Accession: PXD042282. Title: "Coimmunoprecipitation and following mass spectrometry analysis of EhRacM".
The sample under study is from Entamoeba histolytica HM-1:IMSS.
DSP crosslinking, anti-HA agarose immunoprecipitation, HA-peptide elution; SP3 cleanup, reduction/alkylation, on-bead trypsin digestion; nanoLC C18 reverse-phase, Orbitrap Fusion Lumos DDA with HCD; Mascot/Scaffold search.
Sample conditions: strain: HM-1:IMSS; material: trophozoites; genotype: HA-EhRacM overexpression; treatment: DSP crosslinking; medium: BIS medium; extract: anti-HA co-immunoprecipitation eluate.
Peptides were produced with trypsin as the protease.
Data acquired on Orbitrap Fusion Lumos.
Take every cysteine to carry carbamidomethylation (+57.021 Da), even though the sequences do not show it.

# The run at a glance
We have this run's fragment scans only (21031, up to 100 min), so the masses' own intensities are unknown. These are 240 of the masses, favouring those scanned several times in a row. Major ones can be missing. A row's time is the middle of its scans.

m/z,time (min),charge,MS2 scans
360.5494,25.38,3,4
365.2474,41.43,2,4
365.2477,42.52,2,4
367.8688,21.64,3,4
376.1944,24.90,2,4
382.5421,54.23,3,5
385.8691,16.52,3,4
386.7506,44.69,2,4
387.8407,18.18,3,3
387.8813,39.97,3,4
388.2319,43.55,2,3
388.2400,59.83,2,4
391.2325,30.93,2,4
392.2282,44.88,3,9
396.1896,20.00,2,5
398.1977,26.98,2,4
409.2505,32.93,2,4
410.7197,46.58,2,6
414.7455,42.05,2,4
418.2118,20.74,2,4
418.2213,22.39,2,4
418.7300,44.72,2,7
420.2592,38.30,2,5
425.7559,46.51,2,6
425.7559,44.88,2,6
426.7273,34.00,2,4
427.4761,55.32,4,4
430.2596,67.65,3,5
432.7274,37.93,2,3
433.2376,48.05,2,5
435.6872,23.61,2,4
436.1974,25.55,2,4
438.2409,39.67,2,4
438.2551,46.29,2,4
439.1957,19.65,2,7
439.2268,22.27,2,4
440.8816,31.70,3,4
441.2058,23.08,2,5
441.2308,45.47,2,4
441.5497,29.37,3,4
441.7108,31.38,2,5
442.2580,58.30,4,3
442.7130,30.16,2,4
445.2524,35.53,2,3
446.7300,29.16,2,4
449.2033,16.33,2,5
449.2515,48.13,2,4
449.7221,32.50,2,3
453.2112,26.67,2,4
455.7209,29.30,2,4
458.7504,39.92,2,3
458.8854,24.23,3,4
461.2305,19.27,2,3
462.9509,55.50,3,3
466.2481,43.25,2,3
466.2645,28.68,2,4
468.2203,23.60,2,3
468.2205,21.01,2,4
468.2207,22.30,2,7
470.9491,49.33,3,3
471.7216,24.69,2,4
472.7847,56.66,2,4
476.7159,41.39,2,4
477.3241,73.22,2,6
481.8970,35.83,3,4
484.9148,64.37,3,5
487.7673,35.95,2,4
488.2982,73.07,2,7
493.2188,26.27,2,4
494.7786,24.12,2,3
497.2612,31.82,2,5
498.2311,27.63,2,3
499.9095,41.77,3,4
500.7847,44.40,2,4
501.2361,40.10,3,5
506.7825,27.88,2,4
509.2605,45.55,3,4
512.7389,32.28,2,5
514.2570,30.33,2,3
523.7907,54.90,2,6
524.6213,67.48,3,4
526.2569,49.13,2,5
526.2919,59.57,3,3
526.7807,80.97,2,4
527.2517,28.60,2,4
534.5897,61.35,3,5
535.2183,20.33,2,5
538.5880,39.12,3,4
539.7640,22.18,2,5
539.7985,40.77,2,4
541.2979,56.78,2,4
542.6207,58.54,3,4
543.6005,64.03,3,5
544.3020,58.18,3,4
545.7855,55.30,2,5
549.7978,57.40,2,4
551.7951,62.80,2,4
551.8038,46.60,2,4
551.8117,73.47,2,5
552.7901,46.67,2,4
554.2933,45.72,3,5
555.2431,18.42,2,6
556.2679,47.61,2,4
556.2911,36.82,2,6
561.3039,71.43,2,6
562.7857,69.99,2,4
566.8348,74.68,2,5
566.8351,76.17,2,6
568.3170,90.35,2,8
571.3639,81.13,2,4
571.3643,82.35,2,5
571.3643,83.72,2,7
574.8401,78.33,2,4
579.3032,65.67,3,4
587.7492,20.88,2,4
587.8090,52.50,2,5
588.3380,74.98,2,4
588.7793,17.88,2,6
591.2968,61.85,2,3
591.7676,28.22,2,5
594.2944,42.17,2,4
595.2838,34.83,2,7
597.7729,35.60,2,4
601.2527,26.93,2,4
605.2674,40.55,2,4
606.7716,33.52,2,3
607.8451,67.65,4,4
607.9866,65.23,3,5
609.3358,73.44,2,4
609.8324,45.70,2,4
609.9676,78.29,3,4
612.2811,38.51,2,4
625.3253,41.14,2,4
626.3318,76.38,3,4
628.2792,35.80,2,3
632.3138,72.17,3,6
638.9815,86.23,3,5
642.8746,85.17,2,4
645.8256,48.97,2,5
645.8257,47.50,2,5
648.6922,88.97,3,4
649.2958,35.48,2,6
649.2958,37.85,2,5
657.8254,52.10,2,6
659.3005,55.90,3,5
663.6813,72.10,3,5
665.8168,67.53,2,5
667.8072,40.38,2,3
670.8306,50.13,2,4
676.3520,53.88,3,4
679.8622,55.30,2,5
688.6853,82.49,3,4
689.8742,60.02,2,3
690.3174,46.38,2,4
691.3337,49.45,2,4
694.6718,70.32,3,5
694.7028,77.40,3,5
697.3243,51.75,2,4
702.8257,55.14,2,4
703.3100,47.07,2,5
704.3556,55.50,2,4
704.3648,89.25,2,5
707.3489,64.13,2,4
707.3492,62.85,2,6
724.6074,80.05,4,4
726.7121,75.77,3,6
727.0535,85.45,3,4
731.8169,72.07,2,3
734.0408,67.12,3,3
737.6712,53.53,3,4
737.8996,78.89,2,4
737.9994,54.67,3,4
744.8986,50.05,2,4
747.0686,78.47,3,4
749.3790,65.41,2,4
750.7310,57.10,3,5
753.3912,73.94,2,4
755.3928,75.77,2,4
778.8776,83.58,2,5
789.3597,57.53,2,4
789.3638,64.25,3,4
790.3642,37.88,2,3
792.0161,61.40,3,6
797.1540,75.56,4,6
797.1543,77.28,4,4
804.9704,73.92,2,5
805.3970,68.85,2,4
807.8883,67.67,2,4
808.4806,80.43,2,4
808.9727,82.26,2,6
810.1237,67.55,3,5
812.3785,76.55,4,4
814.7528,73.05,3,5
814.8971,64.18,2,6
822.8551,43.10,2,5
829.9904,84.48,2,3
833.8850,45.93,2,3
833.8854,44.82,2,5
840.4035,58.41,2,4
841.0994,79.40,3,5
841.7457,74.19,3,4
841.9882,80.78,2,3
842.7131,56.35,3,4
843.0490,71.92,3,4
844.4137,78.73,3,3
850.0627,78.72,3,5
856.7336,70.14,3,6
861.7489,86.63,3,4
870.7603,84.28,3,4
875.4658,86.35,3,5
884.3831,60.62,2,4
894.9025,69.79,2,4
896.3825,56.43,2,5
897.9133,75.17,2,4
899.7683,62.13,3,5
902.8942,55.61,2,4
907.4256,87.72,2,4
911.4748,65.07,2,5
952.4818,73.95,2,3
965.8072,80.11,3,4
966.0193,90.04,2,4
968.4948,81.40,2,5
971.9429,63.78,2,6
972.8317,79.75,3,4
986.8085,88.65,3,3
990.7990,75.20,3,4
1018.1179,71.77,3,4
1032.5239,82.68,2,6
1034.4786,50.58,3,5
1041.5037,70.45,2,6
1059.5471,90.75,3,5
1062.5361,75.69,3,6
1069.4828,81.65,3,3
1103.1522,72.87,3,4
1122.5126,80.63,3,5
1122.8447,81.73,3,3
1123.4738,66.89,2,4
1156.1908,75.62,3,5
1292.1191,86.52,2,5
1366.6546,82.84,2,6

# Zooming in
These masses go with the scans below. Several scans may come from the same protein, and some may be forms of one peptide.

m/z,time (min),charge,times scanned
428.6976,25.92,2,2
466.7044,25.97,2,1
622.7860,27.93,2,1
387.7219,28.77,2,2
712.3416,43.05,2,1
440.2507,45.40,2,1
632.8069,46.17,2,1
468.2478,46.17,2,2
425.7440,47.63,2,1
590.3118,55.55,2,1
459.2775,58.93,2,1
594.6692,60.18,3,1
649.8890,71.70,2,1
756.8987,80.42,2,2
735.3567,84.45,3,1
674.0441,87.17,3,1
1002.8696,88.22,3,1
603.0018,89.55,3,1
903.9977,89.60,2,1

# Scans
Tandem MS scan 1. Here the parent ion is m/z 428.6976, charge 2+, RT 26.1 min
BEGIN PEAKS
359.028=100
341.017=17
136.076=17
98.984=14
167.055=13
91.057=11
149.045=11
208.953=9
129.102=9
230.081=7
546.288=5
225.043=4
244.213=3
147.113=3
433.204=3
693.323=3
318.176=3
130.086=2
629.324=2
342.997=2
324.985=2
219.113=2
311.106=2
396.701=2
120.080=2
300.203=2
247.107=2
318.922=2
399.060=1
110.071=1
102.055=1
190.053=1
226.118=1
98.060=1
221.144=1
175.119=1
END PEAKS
Sequences that fit:
1) YM[Oxidation]IDGNK, highly likely
Source protein: Peptidase, putative (EHI_175020, C4LZM7)
Explained peaks: 147.11 (y1); 318.18 (y3); 433.20 (y4); 546.29 (y5); 693.32 (y6); 311.11 (b2); 129.10 (y1-H2O); 130.09 (y1-NH3); 629.32 (y6-CH4SO); 247.11 (b2-CH4SO); 396.70 (parent-CH4SO++); 136.08 (imm Y)

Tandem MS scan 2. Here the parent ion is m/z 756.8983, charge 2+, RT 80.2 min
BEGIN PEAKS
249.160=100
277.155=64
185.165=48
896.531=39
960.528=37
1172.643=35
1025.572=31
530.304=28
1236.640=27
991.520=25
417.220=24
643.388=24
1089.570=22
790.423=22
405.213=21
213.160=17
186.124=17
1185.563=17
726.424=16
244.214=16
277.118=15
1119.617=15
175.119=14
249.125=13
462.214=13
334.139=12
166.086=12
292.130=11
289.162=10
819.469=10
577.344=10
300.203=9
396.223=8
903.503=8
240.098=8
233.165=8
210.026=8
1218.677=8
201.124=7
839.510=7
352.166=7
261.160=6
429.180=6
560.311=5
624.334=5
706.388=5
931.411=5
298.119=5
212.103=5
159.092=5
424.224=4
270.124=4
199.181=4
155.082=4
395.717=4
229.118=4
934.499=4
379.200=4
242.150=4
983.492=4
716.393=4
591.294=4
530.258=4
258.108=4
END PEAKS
Sequences that fit:
1) YLFEGLM[Oxidation]ILQNR, almost certain
Source protein: Glutamine--fructose-6-phosphate aminotransferase [isomerizing] (EHI_029560, C4M7V7)
Explained peaks: 175.12 (y1); 289.16 (y2); 417.22 (y3); 530.30 (y4); 643.39 (y5); 790.42 (y6); 395.72 (y6++); 903.50 (y7); 960.53 (y8); 1089.57 (y9); 1236.64 (y10); 277.16 (b2); 424.22 (b3); 983.49 (b8); 726.42 (y6-CH4SO); 839.51 (y7-CH4SO); 896.53 (y8-CH4SO); 1025.57 (y9-CH4SO); 1172.64 (y10-CH4SO); 249.16 (a2); 396.22 (a3); 233.17 (internal LF-CO); 242.15 (internal LQ); 249.13 (internal FE-CO); 261.16 (internal LF); 277.12 (internal FE); 334.14 (internal FEG)

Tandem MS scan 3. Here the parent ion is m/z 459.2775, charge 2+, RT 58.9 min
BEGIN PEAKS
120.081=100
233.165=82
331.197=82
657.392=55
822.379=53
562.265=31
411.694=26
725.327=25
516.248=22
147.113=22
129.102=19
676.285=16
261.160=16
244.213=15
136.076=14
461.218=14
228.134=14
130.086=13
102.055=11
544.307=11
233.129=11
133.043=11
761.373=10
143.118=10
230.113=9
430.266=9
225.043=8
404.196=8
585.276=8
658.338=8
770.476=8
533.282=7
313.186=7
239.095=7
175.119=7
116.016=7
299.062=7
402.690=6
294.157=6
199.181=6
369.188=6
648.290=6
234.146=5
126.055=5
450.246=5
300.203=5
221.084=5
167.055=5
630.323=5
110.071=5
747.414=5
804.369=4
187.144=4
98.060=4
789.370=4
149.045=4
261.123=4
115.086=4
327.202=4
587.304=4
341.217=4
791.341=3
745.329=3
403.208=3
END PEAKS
Sequences that fit:
1) FILNVPSK, almost certain
Source protein: Peptidase, putative (EHI_175020, C4LZM7)
Explained peaks: 147.11 (y1); 234.15 (y2); 331.20 (y3); 430.27 (y4); 544.31 (y5); 657.39 (y6); 770.48 (y7); 261.16 (b2); 129.10 (y1-H2O); 130.09 (y1-NH3); 313.19 (y3-H2O); 233.17 (a2); 228.13 (internal LN); 327.20 (internal LNV); 341.22 (internal ILN); 120.08 (imm F)

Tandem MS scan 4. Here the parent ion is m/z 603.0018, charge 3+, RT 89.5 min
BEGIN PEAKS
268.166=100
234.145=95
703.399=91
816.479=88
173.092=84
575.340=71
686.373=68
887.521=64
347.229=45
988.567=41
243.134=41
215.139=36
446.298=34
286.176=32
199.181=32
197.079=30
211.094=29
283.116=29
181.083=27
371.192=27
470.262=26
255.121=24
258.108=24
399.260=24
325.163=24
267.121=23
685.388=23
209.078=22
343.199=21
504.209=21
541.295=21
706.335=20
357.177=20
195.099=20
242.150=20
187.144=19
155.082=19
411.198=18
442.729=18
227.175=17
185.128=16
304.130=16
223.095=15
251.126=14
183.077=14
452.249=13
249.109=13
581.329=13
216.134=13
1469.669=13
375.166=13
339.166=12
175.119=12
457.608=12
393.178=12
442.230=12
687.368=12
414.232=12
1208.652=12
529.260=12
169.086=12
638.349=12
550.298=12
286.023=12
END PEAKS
Sequences that fit:
1) ATIIEAGYTALQEVISK, almost certain
Source protein: Peptidase, putative (EHI_175020, C4LZM7)
Explained peaks: 234.15 (y2); 347.23 (y3); 446.30 (y4); 575.34 (y5); 703.40 (y6); 816.48 (y7); 887.52 (y8); 988.57 (y9); 1208.65 (y11); 173.09 (b2); 286.18 (b3); 399.26 (b4); 216.13 (y2-H2O); 215.14 (y4-NH3++); 685.39 (y6-H2O); 686.37 (y6-NH3); 343.20 (y6-H2O++); 155.08 (b2-H2O); 268.17 (b3-H2O); 581.33 (b6-H2O); 638.35 (b7-H2O); 185.13 (internal AL); 199.18 (internal II-CO); 227.18 (internal II); 242.15 (internal LQ); 243.13 (internal IE); 258.11 (internal QE); 339.17 (internal QEV-H2O); 357.18 (internal QEV); 371.19 (internal LQE); 393.18 (internal AGYT); 414.23 (internal TALQ); 442.23 (internal ALQE); 470.26 (internal LQEV)

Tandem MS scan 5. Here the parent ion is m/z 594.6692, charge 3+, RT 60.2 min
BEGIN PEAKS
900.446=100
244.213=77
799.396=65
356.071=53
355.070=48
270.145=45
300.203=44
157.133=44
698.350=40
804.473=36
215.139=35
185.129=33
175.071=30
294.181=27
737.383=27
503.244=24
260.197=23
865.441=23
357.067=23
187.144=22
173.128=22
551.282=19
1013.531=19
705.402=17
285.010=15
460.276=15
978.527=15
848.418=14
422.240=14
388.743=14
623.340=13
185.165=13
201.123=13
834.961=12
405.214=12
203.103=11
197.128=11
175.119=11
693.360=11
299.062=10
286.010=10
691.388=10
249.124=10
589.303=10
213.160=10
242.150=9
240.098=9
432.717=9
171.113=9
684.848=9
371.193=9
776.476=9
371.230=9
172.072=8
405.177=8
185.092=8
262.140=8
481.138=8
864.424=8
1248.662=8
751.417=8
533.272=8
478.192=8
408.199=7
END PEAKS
Sequences that fit:
1) IALVHNGVIQNYAEIK, almost certain
Source protein: Glutamine--fructose-6-phosphate aminotransferase [isomerizing] (EHI_029560, C4M7V7)
Explained peaks: 260.20 (y2); 460.28 (y4); 623.34 (y5); 737.38 (y6); 865.44 (y7); 978.53 (y8); 1248.66 (y11); 693.36 (y12++); 834.96 (y15++); 185.13 (b2); 705.40 (b7); 804.47 (b8); 371.23 (y3-H2O); 848.42 (y7-NH3); 684.85 (y12-NH3++); 157.13 (a2); 776.48 (a8); 408.20 (internal VHNG); 478.19 (internal NYAE)
Probable second peptide in the scan: SSLTTFEQFK/2 at m/z 594.30, with 175.07 (b2); 294.18 (y2); 422.24 (y3); 551.28 (y4); 698.35 (y5); 799.40 (y6); 900.45 (y7); 1013.53 (y8)

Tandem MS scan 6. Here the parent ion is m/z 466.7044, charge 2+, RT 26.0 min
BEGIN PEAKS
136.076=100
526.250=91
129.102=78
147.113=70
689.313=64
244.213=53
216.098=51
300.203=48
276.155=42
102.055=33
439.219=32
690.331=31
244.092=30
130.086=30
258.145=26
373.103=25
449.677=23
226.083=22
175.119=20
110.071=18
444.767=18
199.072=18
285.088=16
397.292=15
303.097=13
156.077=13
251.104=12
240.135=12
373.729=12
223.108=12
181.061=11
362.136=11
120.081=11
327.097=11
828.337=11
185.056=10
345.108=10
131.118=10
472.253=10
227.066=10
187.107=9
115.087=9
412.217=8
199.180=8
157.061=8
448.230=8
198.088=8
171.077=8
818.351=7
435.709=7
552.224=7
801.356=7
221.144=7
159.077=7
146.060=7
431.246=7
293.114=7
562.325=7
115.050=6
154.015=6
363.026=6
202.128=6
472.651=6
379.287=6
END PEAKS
Sequences that fit:
1) NEYSYEK, almost certain
Source protein: Peptidase, putative (EHI_175020, C4LZM7)
Explained peaks: 147.11 (y1); 276.16 (y2); 439.22 (y3); 526.25 (y4); 689.31 (y5); 818.35 (y6); 244.09 (b2); 129.10 (y1-H2O); 130.09 (y1-NH3); 258.15 (y2-H2O); 226.08 (b2-H2O); 227.07 (b2-NH3); 216.10 (a2); 223.11 (internal YS-CO); 251.10 (internal YS); 293.11 (internal EY); 102.06 (imm E); 136.08 (imm Y)

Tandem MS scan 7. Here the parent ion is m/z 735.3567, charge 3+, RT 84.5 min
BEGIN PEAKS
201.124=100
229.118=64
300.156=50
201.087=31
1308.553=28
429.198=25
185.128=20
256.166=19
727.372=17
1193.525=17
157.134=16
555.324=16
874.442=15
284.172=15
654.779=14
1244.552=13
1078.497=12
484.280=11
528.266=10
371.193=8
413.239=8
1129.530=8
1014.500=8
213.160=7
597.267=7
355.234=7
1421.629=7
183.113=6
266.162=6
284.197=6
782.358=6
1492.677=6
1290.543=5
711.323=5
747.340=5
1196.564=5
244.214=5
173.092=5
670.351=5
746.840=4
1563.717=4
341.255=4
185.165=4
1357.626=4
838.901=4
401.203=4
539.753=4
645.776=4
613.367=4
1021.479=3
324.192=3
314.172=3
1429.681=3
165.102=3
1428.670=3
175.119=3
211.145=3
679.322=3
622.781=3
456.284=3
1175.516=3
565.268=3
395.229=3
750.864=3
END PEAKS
Sequences that fit:
1) DLAEVLAAIDNGM[Oxidation]FGDASIHK as its M+1 isotope, highly likely
Source protein: Alpha-1,4 glucan phosphorylase (EHI_138380, C4M3I0)
Explained peaks: 284.17 (y2); 555.32 (y5); 670.35 (y6); 727.37 (y7); 874.44 (y8); 1021.48 (y9); 1078.50 (y10); 539.75 (y10++); 229.12 (b2); 300.16 (b3); 429.20 (b4); 528.27 (b5); 266.16 (y2-H2O); 1014.50 (y10-CH4SO); 1175.52 (y11-NH3); 1290.54 (y12-NH3); 645.78 (y12-NH3++); 201.12 (a2); 401.20 (a4); 157.13 (internal LA-CO); 173.09 (internal AE-CO); 185.13 (internal LA); 185.17 (internal VL-CO); 201.09 (internal AE); 213.16 (internal VL); 256.17 (internal LAA); 284.20 (internal VLA); 314.17 (internal LAE); 355.23 (internal VLAA); 371.19 (internal AAID); 413.24 (internal LAEV)

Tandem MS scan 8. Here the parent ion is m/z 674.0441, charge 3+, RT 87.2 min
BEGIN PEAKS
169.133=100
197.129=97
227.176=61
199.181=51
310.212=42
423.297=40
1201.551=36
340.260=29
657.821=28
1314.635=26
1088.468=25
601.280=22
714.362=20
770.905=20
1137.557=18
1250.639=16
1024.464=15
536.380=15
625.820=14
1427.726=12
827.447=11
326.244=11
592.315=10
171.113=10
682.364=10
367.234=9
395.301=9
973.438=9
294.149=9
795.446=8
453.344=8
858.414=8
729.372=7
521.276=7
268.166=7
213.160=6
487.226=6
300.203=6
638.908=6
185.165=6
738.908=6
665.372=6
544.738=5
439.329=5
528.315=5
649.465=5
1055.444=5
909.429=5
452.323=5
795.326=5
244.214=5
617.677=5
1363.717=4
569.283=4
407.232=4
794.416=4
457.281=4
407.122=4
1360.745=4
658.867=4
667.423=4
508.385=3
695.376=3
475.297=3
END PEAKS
Sequences that fit:
1) GLPVILIILDDEHANLM[Oxidation]K, almost certain
Source protein: Glutamine--fructose-6-phosphate aminotransferase [isomerizing] (EHI_029560, C4M7V7)
Explained peaks: 294.15 (y2); 407.23 (y3); 521.28 (y4); 592.32 (y5); 729.37 (y6); 858.41 (y7); 973.44 (y8); 487.23 (y8++); 1088.47 (y9); 544.74 (y9++); 1201.55 (y10); 601.28 (y10++); 1314.64 (y11); 657.82 (y11++); 1427.73 (y12); 714.36 (y12++); 770.91 (y13++); 827.45 (y14++); 171.11 (b2); 268.17 (b3); 367.23 (b4); 528.32 (y5-CH4SO); 665.37 (y6-CH4SO); 794.42 (y7-CH4SO); 1024.46 (y9-CH4SO); 1137.56 (y10-CH4SO); 569.28 (y10-CH4SO++); 1250.64 (y11-CH4SO); 625.82 (y11-CH4SO++); 1363.72 (y12-CH4SO); 682.36 (y12-CH4SO++); 738.91 (y13-CH4SO++); 795.45 (y14-CH4SO++); 310.21 (internal LPV); 326.24 (internal VIL); 340.26 (internal ILI); 423.30 (internal LPVI); 439.33 (internal VILI); 453.34 (internal ILII); 536.38 (internal PVILI); 649.47 (internal PVILII)

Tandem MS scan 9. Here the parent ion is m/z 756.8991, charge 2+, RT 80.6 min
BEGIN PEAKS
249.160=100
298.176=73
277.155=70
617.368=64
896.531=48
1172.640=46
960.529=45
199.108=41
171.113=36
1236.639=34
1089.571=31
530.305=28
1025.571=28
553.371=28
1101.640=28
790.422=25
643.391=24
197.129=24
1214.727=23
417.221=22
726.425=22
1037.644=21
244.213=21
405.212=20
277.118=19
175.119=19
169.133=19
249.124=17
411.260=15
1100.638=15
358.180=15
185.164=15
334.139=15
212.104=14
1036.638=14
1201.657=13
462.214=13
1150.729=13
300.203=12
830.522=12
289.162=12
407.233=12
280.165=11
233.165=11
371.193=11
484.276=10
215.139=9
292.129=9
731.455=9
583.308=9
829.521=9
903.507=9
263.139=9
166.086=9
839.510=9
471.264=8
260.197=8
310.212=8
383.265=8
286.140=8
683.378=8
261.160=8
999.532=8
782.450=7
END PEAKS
The same precursor as scan 2 and at about the same time. Shared peaks include that scan's y3, y4, y5, y6, y7, y8, y9 and y10.
Sequences that fit:
1) YLFEGLM[Oxidation]ILQNR, almost certain
Source protein: Glutamine--fructose-6-phosphate aminotransferase [isomerizing] (EHI_029560, C4M7V7)
Explained peaks: 175.12 (y1); 289.16 (y2); 417.22 (y3); 530.31 (y4); 643.39 (y5); 790.42 (y6); 903.51 (y7); 960.53 (y8); 1089.57 (y9); 1236.64 (y10); 277.16 (b2); 726.43 (y6-CH4SO); 839.51 (y7-CH4SO); 896.53 (y8-CH4SO); 1025.57 (y9-CH4SO); 1172.64 (y10-CH4SO); 249.16 (a2); 334.14 (internal FEG)
Probable second peptide in the scan: TPVIGDVVIPIM[Oxidation]LK/2 at m/z 755.95, with 199.11 (b2); 260.20 (y2); 298.18 (b3); 407.23 (y3); 411.26 (b4); 583.31 (b6); 617.37 (y5); 829.52 (y7); 1100.64 (y10)

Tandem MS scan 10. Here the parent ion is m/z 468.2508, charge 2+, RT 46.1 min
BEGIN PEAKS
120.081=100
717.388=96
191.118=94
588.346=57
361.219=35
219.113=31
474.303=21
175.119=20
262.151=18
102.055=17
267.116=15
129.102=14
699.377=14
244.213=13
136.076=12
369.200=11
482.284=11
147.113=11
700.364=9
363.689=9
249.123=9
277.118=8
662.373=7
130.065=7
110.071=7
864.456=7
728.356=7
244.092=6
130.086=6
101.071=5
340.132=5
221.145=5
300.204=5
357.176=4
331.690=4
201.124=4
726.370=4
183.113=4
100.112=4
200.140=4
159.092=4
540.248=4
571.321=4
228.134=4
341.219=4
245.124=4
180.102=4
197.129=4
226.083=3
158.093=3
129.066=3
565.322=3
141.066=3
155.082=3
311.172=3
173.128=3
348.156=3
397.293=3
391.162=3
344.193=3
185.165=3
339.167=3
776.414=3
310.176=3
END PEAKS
Sequences that fit:
1) AFENIVSR, almost certain
Source protein: Peptidase, putative (EHI_175020, C4LZM7)
Explained peaks: 175.12 (y1); 262.15 (y2); 361.22 (y3); 474.30 (y4); 588.35 (y5); 717.39 (y6); 864.46 (y7); 219.11 (b2); 348.16 (b3); 158.09 (y1-NH3); 245.12 (y2-NH3); 344.19 (y3-NH3); 571.32 (y5-NH3); 699.38 (y6-H2O); 700.36 (y6-NH3); 191.12 (a2); 200.14 (internal NI-CO); 226.08 (internal EN-H2O); 228.13 (internal NI); 244.09 (internal EN); 249.12 (internal FE-CO); 277.12 (internal FE); 339.17 (internal ENI-H2O); 357.18 (internal ENI); 391.16 (internal FEN); 102.06 (imm E); 120.08 (imm F)

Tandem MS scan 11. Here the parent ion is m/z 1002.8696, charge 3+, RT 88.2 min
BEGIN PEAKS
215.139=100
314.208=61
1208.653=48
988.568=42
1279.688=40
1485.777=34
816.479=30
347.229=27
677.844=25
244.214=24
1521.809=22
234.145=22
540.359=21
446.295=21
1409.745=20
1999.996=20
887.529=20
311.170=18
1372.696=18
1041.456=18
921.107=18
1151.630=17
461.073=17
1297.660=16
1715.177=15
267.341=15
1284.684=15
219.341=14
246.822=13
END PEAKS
Compared with scan 4, the neutral mass is about 1199.60 Da heavier. The peaks in common include scan 4's y2, y3, y4, y7, y9 and y11. Moved by the same mass: scan 4's b2 to 1372.70 (b14 here), b3 to 1485.78 (b15 here).
Sequences that fit:
1) TIVVGEEATGDKATIIEAGYTALQEVISK, almost certain
Source protein: Peptidase, putative (EHI_175020, C4LZM7)
Explained peaks: 234.15 (y2); 347.23 (y3); 446.30 (y4); 816.48 (y7); 988.57 (y9); 1151.63 (y10); 1208.65 (y11); 1279.69 (y12); 1521.81 (y14); 1297.66 (y25++); 215.14 (b2); 314.21 (b3); 1372.70 (b14); 1485.78 (b15); 677.84 (b14-H2O++)

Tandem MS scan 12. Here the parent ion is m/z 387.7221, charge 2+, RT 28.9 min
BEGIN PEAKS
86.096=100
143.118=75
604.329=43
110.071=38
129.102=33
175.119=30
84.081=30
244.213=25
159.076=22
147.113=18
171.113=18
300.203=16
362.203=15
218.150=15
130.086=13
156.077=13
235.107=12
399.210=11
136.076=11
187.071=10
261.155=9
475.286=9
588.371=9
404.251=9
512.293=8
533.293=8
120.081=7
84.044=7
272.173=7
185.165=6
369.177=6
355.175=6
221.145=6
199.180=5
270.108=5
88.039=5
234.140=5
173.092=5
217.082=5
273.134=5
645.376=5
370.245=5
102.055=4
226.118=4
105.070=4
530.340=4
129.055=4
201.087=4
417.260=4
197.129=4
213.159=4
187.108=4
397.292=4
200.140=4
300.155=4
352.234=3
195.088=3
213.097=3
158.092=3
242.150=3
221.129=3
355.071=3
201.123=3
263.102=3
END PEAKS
Sequences that fit:
1) GLAESVAK, almost certain
Source protein: Glutamine--fructose-6-phosphate aminotransferase [isomerizing] (EHI_029560, C4M7V7)
Explained peaks: 147.11 (y1); 218.15 (y2); 404.25 (y4); 533.29 (y5); 604.33 (y6); 171.11 (b2); 242.15 (b3); 129.10 (y1-H2O); 130.09 (y1-NH3); 200.14 (y2-H2O); 201.12 (y2-NH3); 143.12 (a2); 84.04 (imm E-H2O); 84.08 (imm K-NH3); 86.10 (imm L/I); 102.06 (imm E)

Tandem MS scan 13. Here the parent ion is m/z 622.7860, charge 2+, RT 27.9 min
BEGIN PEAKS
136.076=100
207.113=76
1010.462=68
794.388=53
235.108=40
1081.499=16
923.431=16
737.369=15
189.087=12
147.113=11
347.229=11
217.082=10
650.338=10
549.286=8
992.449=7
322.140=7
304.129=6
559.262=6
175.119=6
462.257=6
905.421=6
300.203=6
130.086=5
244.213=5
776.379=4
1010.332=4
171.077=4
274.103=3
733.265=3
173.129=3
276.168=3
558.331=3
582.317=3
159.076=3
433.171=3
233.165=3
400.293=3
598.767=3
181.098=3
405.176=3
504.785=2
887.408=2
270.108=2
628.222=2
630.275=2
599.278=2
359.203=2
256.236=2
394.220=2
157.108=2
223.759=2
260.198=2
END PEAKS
Sequences that fit:
1) YASEGSTSDSLK, almost certain
Source protein: Glutamine--fructose-6-phosphate aminotransferase [isomerizing] (EHI_029560, C4M7V7)
Explained peaks: 147.11 (y1); 260.20 (y2); 347.23 (y3); 462.26 (y4); 549.29 (y5); 650.34 (y6); 737.37 (y7); 794.39 (y8); 923.43 (y9); 1010.46 (y10); 1081.50 (y11); 235.11 (b2); 322.14 (b3); 130.09 (y1-NH3); 776.38 (y8-H2O); 905.42 (y9-H2O); 992.45 (y10-H2O); 304.13 (b3-H2O); 433.17 (b4-H2O); 207.11 (a2); 159.08 (internal AS); 171.08 (internal ST-H2O); 189.09 (internal ST); 217.08 (internal SE); 274.10 (internal SEG); 136.08 (imm Y)

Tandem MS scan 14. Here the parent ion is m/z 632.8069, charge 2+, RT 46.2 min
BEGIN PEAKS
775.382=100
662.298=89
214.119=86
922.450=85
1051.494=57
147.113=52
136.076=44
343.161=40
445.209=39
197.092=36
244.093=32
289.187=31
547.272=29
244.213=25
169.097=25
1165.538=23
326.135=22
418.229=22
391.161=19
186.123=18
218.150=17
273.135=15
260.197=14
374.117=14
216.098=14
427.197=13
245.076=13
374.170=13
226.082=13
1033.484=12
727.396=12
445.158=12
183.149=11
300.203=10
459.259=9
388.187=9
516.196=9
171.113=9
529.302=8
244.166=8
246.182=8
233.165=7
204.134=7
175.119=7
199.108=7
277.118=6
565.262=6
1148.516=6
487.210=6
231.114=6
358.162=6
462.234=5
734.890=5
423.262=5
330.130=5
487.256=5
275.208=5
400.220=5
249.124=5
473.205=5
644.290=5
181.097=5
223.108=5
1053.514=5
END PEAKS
Sequences that fit:
1) VNEFIDEEAAK, almost certain
Source protein: Peptidase, putative (EHI_175020, C4LZM7)
Explained peaks: 147.11 (y1); 218.15 (y2); 289.19 (y3); 418.23 (y4); 547.27 (y5); 662.30 (y6); 775.38 (y7); 922.45 (y8); 1051.49 (y9); 1165.54 (y10); 214.12 (b2); 343.16 (b3); 400.22 (y4-H2O); 644.29 (y6-H2O); 1033.48 (y9-H2O); 1148.52 (y10-NH3); 197.09 (b2-NH3); 326.14 (b3-NH3); 473.21 (b4-NH3); 186.12 (a2); 216.10 (internal NE-CO); 226.08 (internal NE-H2O); 244.09 (internal NE); 245.08 (internal DE); 249.12 (internal EF-CO); 277.12 (internal EF); 330.13 (internal EEA); 358.16 (internal IDE); 374.12 (internal DEE); 391.16 (internal NEF); 445.16 (internal DEEA)

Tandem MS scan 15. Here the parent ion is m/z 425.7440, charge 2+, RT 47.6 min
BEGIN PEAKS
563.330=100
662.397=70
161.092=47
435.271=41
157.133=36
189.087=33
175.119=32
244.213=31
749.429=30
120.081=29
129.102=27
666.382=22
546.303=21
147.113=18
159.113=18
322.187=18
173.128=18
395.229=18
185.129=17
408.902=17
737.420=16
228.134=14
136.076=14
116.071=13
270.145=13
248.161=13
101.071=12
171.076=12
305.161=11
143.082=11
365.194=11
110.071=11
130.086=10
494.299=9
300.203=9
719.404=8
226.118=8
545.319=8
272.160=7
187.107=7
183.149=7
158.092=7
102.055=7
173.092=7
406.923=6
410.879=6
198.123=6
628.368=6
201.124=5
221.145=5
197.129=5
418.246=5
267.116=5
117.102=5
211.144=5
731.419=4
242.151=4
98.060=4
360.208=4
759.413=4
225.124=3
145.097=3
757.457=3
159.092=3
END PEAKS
Sequences that fit:
1) TSVQIFR, almost certain
Source protein: Peptidase, putative (EHI_175020, C4LZM7)
Explained peaks: 175.12 (y1); 322.19 (y2); 435.27 (y3); 563.33 (y4); 662.40 (y5); 749.43 (y6); 189.09 (b2); 158.09 (y1-NH3); 305.16 (y2-NH3); 418.25 (y3-NH3); 545.32 (y4-H2O); 546.30 (y4-NH3); 731.42 (y6-H2O); 171.08 (b2-H2O); 270.15 (b3-H2O); 161.09 (a2); 159.11 (internal SV-CO); 187.11 (internal SV); 228.13 (internal VQ); 242.15 (internal QI); 101.07 (imm Q); 120.08 (imm F)
Probable second peptide in the scan: LATAVFTK/2 at m/z 425.76, with 147.11 (y1); 185.13 (b2); 248.16 (y2); 395.23 (y3); 494.30 (y4); 666.38 (y6); 737.42 (y7)

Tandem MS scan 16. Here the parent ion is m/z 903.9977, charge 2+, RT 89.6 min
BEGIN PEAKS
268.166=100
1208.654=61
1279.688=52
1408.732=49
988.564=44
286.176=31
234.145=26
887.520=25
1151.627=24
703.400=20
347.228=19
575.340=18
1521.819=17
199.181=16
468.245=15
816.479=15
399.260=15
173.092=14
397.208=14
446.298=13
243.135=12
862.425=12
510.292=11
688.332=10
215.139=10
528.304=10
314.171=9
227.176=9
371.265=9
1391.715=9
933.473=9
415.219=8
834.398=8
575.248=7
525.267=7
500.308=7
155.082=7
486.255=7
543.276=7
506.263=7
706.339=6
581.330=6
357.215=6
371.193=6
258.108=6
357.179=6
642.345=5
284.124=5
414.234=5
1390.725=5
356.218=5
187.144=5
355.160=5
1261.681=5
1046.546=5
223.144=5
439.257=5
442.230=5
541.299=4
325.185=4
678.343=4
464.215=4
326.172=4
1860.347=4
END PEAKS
Same neutral mass as scan 4, in a different charge state and at about the same time. Shared peaks include scan 4's y3, y4, y5, y6, y7, y8, y9 and y11.
Sequences that fit:
1) ATIIEAGYTALQEVISK, almost certain
Source protein: Peptidase, putative (EHI_175020, C4LZM7)
Explained peaks: 234.15 (y2); 347.23 (y3); 446.30 (y4); 575.34 (y5); 703.40 (y6); 816.48 (y7); 887.52 (y8); 988.56 (y9); 1151.63 (y10); 1208.65 (y11); 1279.69 (y12); 1408.73 (y13); 1521.82 (y14); 173.09 (b2); 286.18 (b3); 399.26 (b4); 528.30 (b5); 1261.68 (y12-H2O); 1390.73 (y13-H2O); 1391.72 (y13-NH3); 155.08 (b2-H2O); 268.17 (b3-H2O); 510.29 (b5-H2O); 581.33 (b6-H2O); 371.27 (a4); 500.31 (a5); 187.14 (internal TI-CO); 199.18 (internal II-CO); 215.14 (internal TI); 227.18 (internal II); 243.14 (internal IE); 258.11 (internal QE); 314.17 (internal IEA); 356.22 (internal IIE); 357.18 (internal QEV); 371.19 (internal LQE); 414.23 (internal TALQ); 442.23 (internal ALQE)

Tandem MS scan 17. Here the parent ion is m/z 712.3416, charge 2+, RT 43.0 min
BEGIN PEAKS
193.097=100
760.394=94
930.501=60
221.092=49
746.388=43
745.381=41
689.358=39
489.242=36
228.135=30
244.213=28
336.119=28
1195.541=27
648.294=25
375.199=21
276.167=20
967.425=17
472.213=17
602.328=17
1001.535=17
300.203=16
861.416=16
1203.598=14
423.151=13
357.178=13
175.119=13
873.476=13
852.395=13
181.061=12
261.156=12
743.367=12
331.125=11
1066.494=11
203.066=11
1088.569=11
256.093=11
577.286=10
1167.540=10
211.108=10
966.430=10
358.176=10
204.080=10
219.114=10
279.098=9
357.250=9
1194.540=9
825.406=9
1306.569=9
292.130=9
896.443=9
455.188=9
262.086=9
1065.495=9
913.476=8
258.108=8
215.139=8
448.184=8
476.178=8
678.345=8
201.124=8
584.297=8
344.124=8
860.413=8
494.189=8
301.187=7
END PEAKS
Sequences that fit:
1) GYDSAGIASINNNK, almost certain
Source protein: Glutamine--fructose-6-phosphate aminotransferase [isomerizing] (EHI_029560, C4M7V7)
Explained peaks: 261.16 (y2); 375.20 (y3); 489.24 (y4); 602.33 (y5); 689.36 (y6); 760.39 (y7); 873.48 (y8); 930.50 (y9); 1001.54 (y10); 1088.57 (y11); 1203.60 (y12); 221.09 (b2); 336.12 (b3); 423.15 (b4); 494.19 (b5); 358.18 (y3-NH3); 472.21 (y4-NH3); 743.37 (y7-NH3); 913.48 (y9-NH3); 476.18 (b5-H2O); 193.10 (a2); 201.12 (internal SI); 203.07 (internal DS); 228.14 (internal IN); 279.10 (internal YD); 331.13 (internal DSAG)

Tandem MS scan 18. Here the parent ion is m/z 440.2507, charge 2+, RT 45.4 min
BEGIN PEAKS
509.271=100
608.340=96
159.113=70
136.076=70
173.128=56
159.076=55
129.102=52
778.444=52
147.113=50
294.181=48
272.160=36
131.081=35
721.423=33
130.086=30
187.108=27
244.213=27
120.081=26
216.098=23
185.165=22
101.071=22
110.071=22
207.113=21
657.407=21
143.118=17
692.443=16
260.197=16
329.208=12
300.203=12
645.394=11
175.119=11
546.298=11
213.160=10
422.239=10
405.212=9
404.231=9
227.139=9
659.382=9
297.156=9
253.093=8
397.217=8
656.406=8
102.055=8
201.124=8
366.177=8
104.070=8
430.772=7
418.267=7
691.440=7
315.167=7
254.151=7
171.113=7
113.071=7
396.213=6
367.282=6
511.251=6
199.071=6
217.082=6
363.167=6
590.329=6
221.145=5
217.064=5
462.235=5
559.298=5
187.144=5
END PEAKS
Sequences that fit:
1) TGLVSQFK, almost certain
Source protein: Peptidase, putative (EHI_175020, C4LZM7)
Explained peaks: 147.11 (y1); 294.18 (y2); 422.24 (y3); 509.27 (y4); 608.34 (y5); 721.42 (y6); 778.44 (y7); 159.08 (b2); 272.16 (b3); 129.10 (y1-H2O); 130.09 (y1-NH3); 404.23 (y3-H2O); 405.21 (y3-NH3); 590.33 (y5-H2O); 254.15 (b3-H2O); 131.08 (a2); 143.12 (internal GL-CO); 159.11 (internal VS-CO); 171.11 (internal GL); 185.17 (internal LV-CO); 187.11 (internal VS); 213.16 (internal LV); 216.10 (internal SQ); 297.16 (internal VSQ-H2O); 315.17 (internal VSQ); 363.17 (internal SQF); 462.24 (internal VSQF); 101.07 (imm Q); 120.08 (imm F)

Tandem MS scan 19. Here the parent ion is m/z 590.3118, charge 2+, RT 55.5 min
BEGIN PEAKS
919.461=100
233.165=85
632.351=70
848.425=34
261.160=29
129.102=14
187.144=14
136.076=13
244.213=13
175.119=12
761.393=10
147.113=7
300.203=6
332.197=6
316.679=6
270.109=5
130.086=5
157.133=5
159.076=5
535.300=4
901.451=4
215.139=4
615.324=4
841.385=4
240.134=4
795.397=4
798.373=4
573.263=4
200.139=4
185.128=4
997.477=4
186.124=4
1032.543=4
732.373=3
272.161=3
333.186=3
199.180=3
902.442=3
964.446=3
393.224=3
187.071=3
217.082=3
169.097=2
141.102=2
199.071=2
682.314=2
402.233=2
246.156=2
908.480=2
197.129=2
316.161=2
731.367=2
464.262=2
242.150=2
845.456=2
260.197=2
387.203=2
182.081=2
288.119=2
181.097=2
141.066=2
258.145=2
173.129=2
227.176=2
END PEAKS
Sequences that fit:
1) FIASEPAAFAR, almost certain
Source protein: Glutamine--fructose-6-phosphate aminotransferase [isomerizing] (EHI_029560, C4M7V7)
Explained peaks: 175.12 (y1); 246.16 (y2); 393.22 (y3); 464.26 (y4); 535.30 (y5); 632.35 (y6); 316.68 (y6++); 761.39 (y7); 848.43 (y8); 919.46 (y9); 1032.54 (y10); 261.16 (b2); 332.20 (b3); 615.32 (y6-NH3); 901.45 (y9-H2O); 902.44 (y9-NH3); 233.17 (a2); 141.07 (internal AS-H2O); 141.10 (internal PA-CO); 157.13 (internal IA-CO); 159.08 (internal AS); 169.10 (internal PA); 185.13 (internal IA); 199.07 (internal SE-H2O); 217.08 (internal SE); 240.13 (internal PAA); 270.11 (internal ASE-H2O); 272.16 (internal IAS); 288.12 (internal ASE); 387.20 (internal PAAF)

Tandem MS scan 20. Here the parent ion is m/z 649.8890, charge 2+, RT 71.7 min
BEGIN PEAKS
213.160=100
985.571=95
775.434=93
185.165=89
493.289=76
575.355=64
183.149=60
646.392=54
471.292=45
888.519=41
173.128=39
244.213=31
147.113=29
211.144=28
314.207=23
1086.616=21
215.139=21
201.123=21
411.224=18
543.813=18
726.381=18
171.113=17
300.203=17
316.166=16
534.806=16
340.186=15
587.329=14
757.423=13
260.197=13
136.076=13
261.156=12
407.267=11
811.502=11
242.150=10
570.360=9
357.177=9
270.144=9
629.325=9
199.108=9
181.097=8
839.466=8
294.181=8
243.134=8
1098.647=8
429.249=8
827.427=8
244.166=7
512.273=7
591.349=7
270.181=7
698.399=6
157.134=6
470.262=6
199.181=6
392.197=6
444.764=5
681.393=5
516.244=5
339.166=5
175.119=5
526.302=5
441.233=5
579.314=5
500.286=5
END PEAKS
Sequences that fit:
1) VLTPIEAPAFIK, almost certain
Source protein: Peptidase, putative (EHI_175020, C4LZM7)
Explained peaks: 147.11 (y1); 260.20 (y2); 407.27 (y3); 575.36 (y5); 646.39 (y6); 775.43 (y7); 888.52 (y8); 444.76 (y8++); 985.57 (y9); 493.29 (y9++); 1086.62 (y10); 543.81 (y10++); 213.16 (b2); 314.21 (b3); 757.42 (y7-H2O); 534.81 (y10-H2O++); 591.35 (y11-H2O++); 185.17 (a2); 171.11 (internal TP-CO); 181.10 (internal TP-H2O); 183.15 (internal PI-CO); 199.11 (internal TP); 211.14 (internal PI); 215.14 (internal LT); 243.13 (internal IE); 316.17 (internal PAF); 340.19 (internal PIE); 411.22 (internal PIEA); 429.25 (internal PAFI); 441.23 (internal TPIE); 579.31 (internal PIEAPA)

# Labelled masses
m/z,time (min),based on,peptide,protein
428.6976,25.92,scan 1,YM[Oxidation]IDGNK,"Peptidase, putative (C4LZM7)"
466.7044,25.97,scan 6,NEYSYEK,"Peptidase, putative (C4LZM7)"
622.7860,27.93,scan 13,YASEGSTSDSLK,Glutamine--fructose-6-phosphate aminotransferase [isomerizing] (C4M7V7)
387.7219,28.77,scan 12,GLAESVAK,Glutamine--fructose-6-phosphate aminotransferase [isomerizing] (C4M7V7)
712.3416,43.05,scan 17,GYDSAGIASINNNK,Glutamine--fructose-6-phosphate aminotransferase [isomerizing] (C4M7V7)
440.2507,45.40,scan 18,TGLVSQFK,"Peptidase, putative (C4LZM7)"
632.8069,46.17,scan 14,VNEFIDEEAAK,"Peptidase, putative (C4LZM7)"
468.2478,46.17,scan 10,AFENIVSR,"Peptidase, putative (C4LZM7)"
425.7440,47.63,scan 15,TSVQIFR,"Peptidase, putative (C4LZM7)"
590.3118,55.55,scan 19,FIASEPAAFAR,Glutamine--fructose-6-phosphate aminotransferase [isomerizing] (C4M7V7)
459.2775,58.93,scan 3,FILNVPSK,"Peptidase, putative (C4LZM7)"
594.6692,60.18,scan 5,IALVHNGVIQNYAEIK,Glutamine--fructose-6-phosphate aminotransferase [isomerizing] (C4M7V7)
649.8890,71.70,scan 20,VLTPIEAPAFIK,"Peptidase, putative (C4LZM7)"
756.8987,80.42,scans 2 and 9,YLFEGLM[Oxidation]ILQNR,Glutamine--fructose-6-phosphate aminotransferase [isomerizing] (C4M7V7)
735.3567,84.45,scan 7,DLAEVLAAIDNGM[Oxidation]FGDASIHK as its M+1 isotope,"Alpha-1,4 glucan phosphorylase (C4M3I0)"
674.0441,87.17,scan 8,GLPVILIILDDEHANLM[Oxidation]K,Glutamine--fructose-6-phosphate aminotransferase [isomerizing] (C4M7V7)
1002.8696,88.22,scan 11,TIVVGEEATGDKATIIEAGYTALQEVISK,"Peptidase, putative (C4LZM7)"
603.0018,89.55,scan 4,ATIIEAGYTALQEVISK,"Peptidase, putative (C4LZM7)"
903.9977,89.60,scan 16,ATIIEAGYTALQEVISK,"Peptidase, putative (C4LZM7)"

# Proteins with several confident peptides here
- Scans 1, 3, 4, 6, 10, 11, 14, 15, 16, 18 and 20: 10 peptides of Peptidase, putative (EHI_175020, C4LZM7). These scans cover residues 88-98, 102-108, 159-187, 212-219, 224-238, 289-295, 340-347 and 359-370 of its 372 residues.
- Scans 2, 5, 8, 9, 12, 13, 17 and 19: 7 peptides of Glutamine--fructose-6-phosphate aminotransferase [isomerizing] (EHI_029560, C4M7V7). These scans cover residues 31-56, 63-74, 116-131, 211-221, 489-496 and 529-546 of its 621 residues.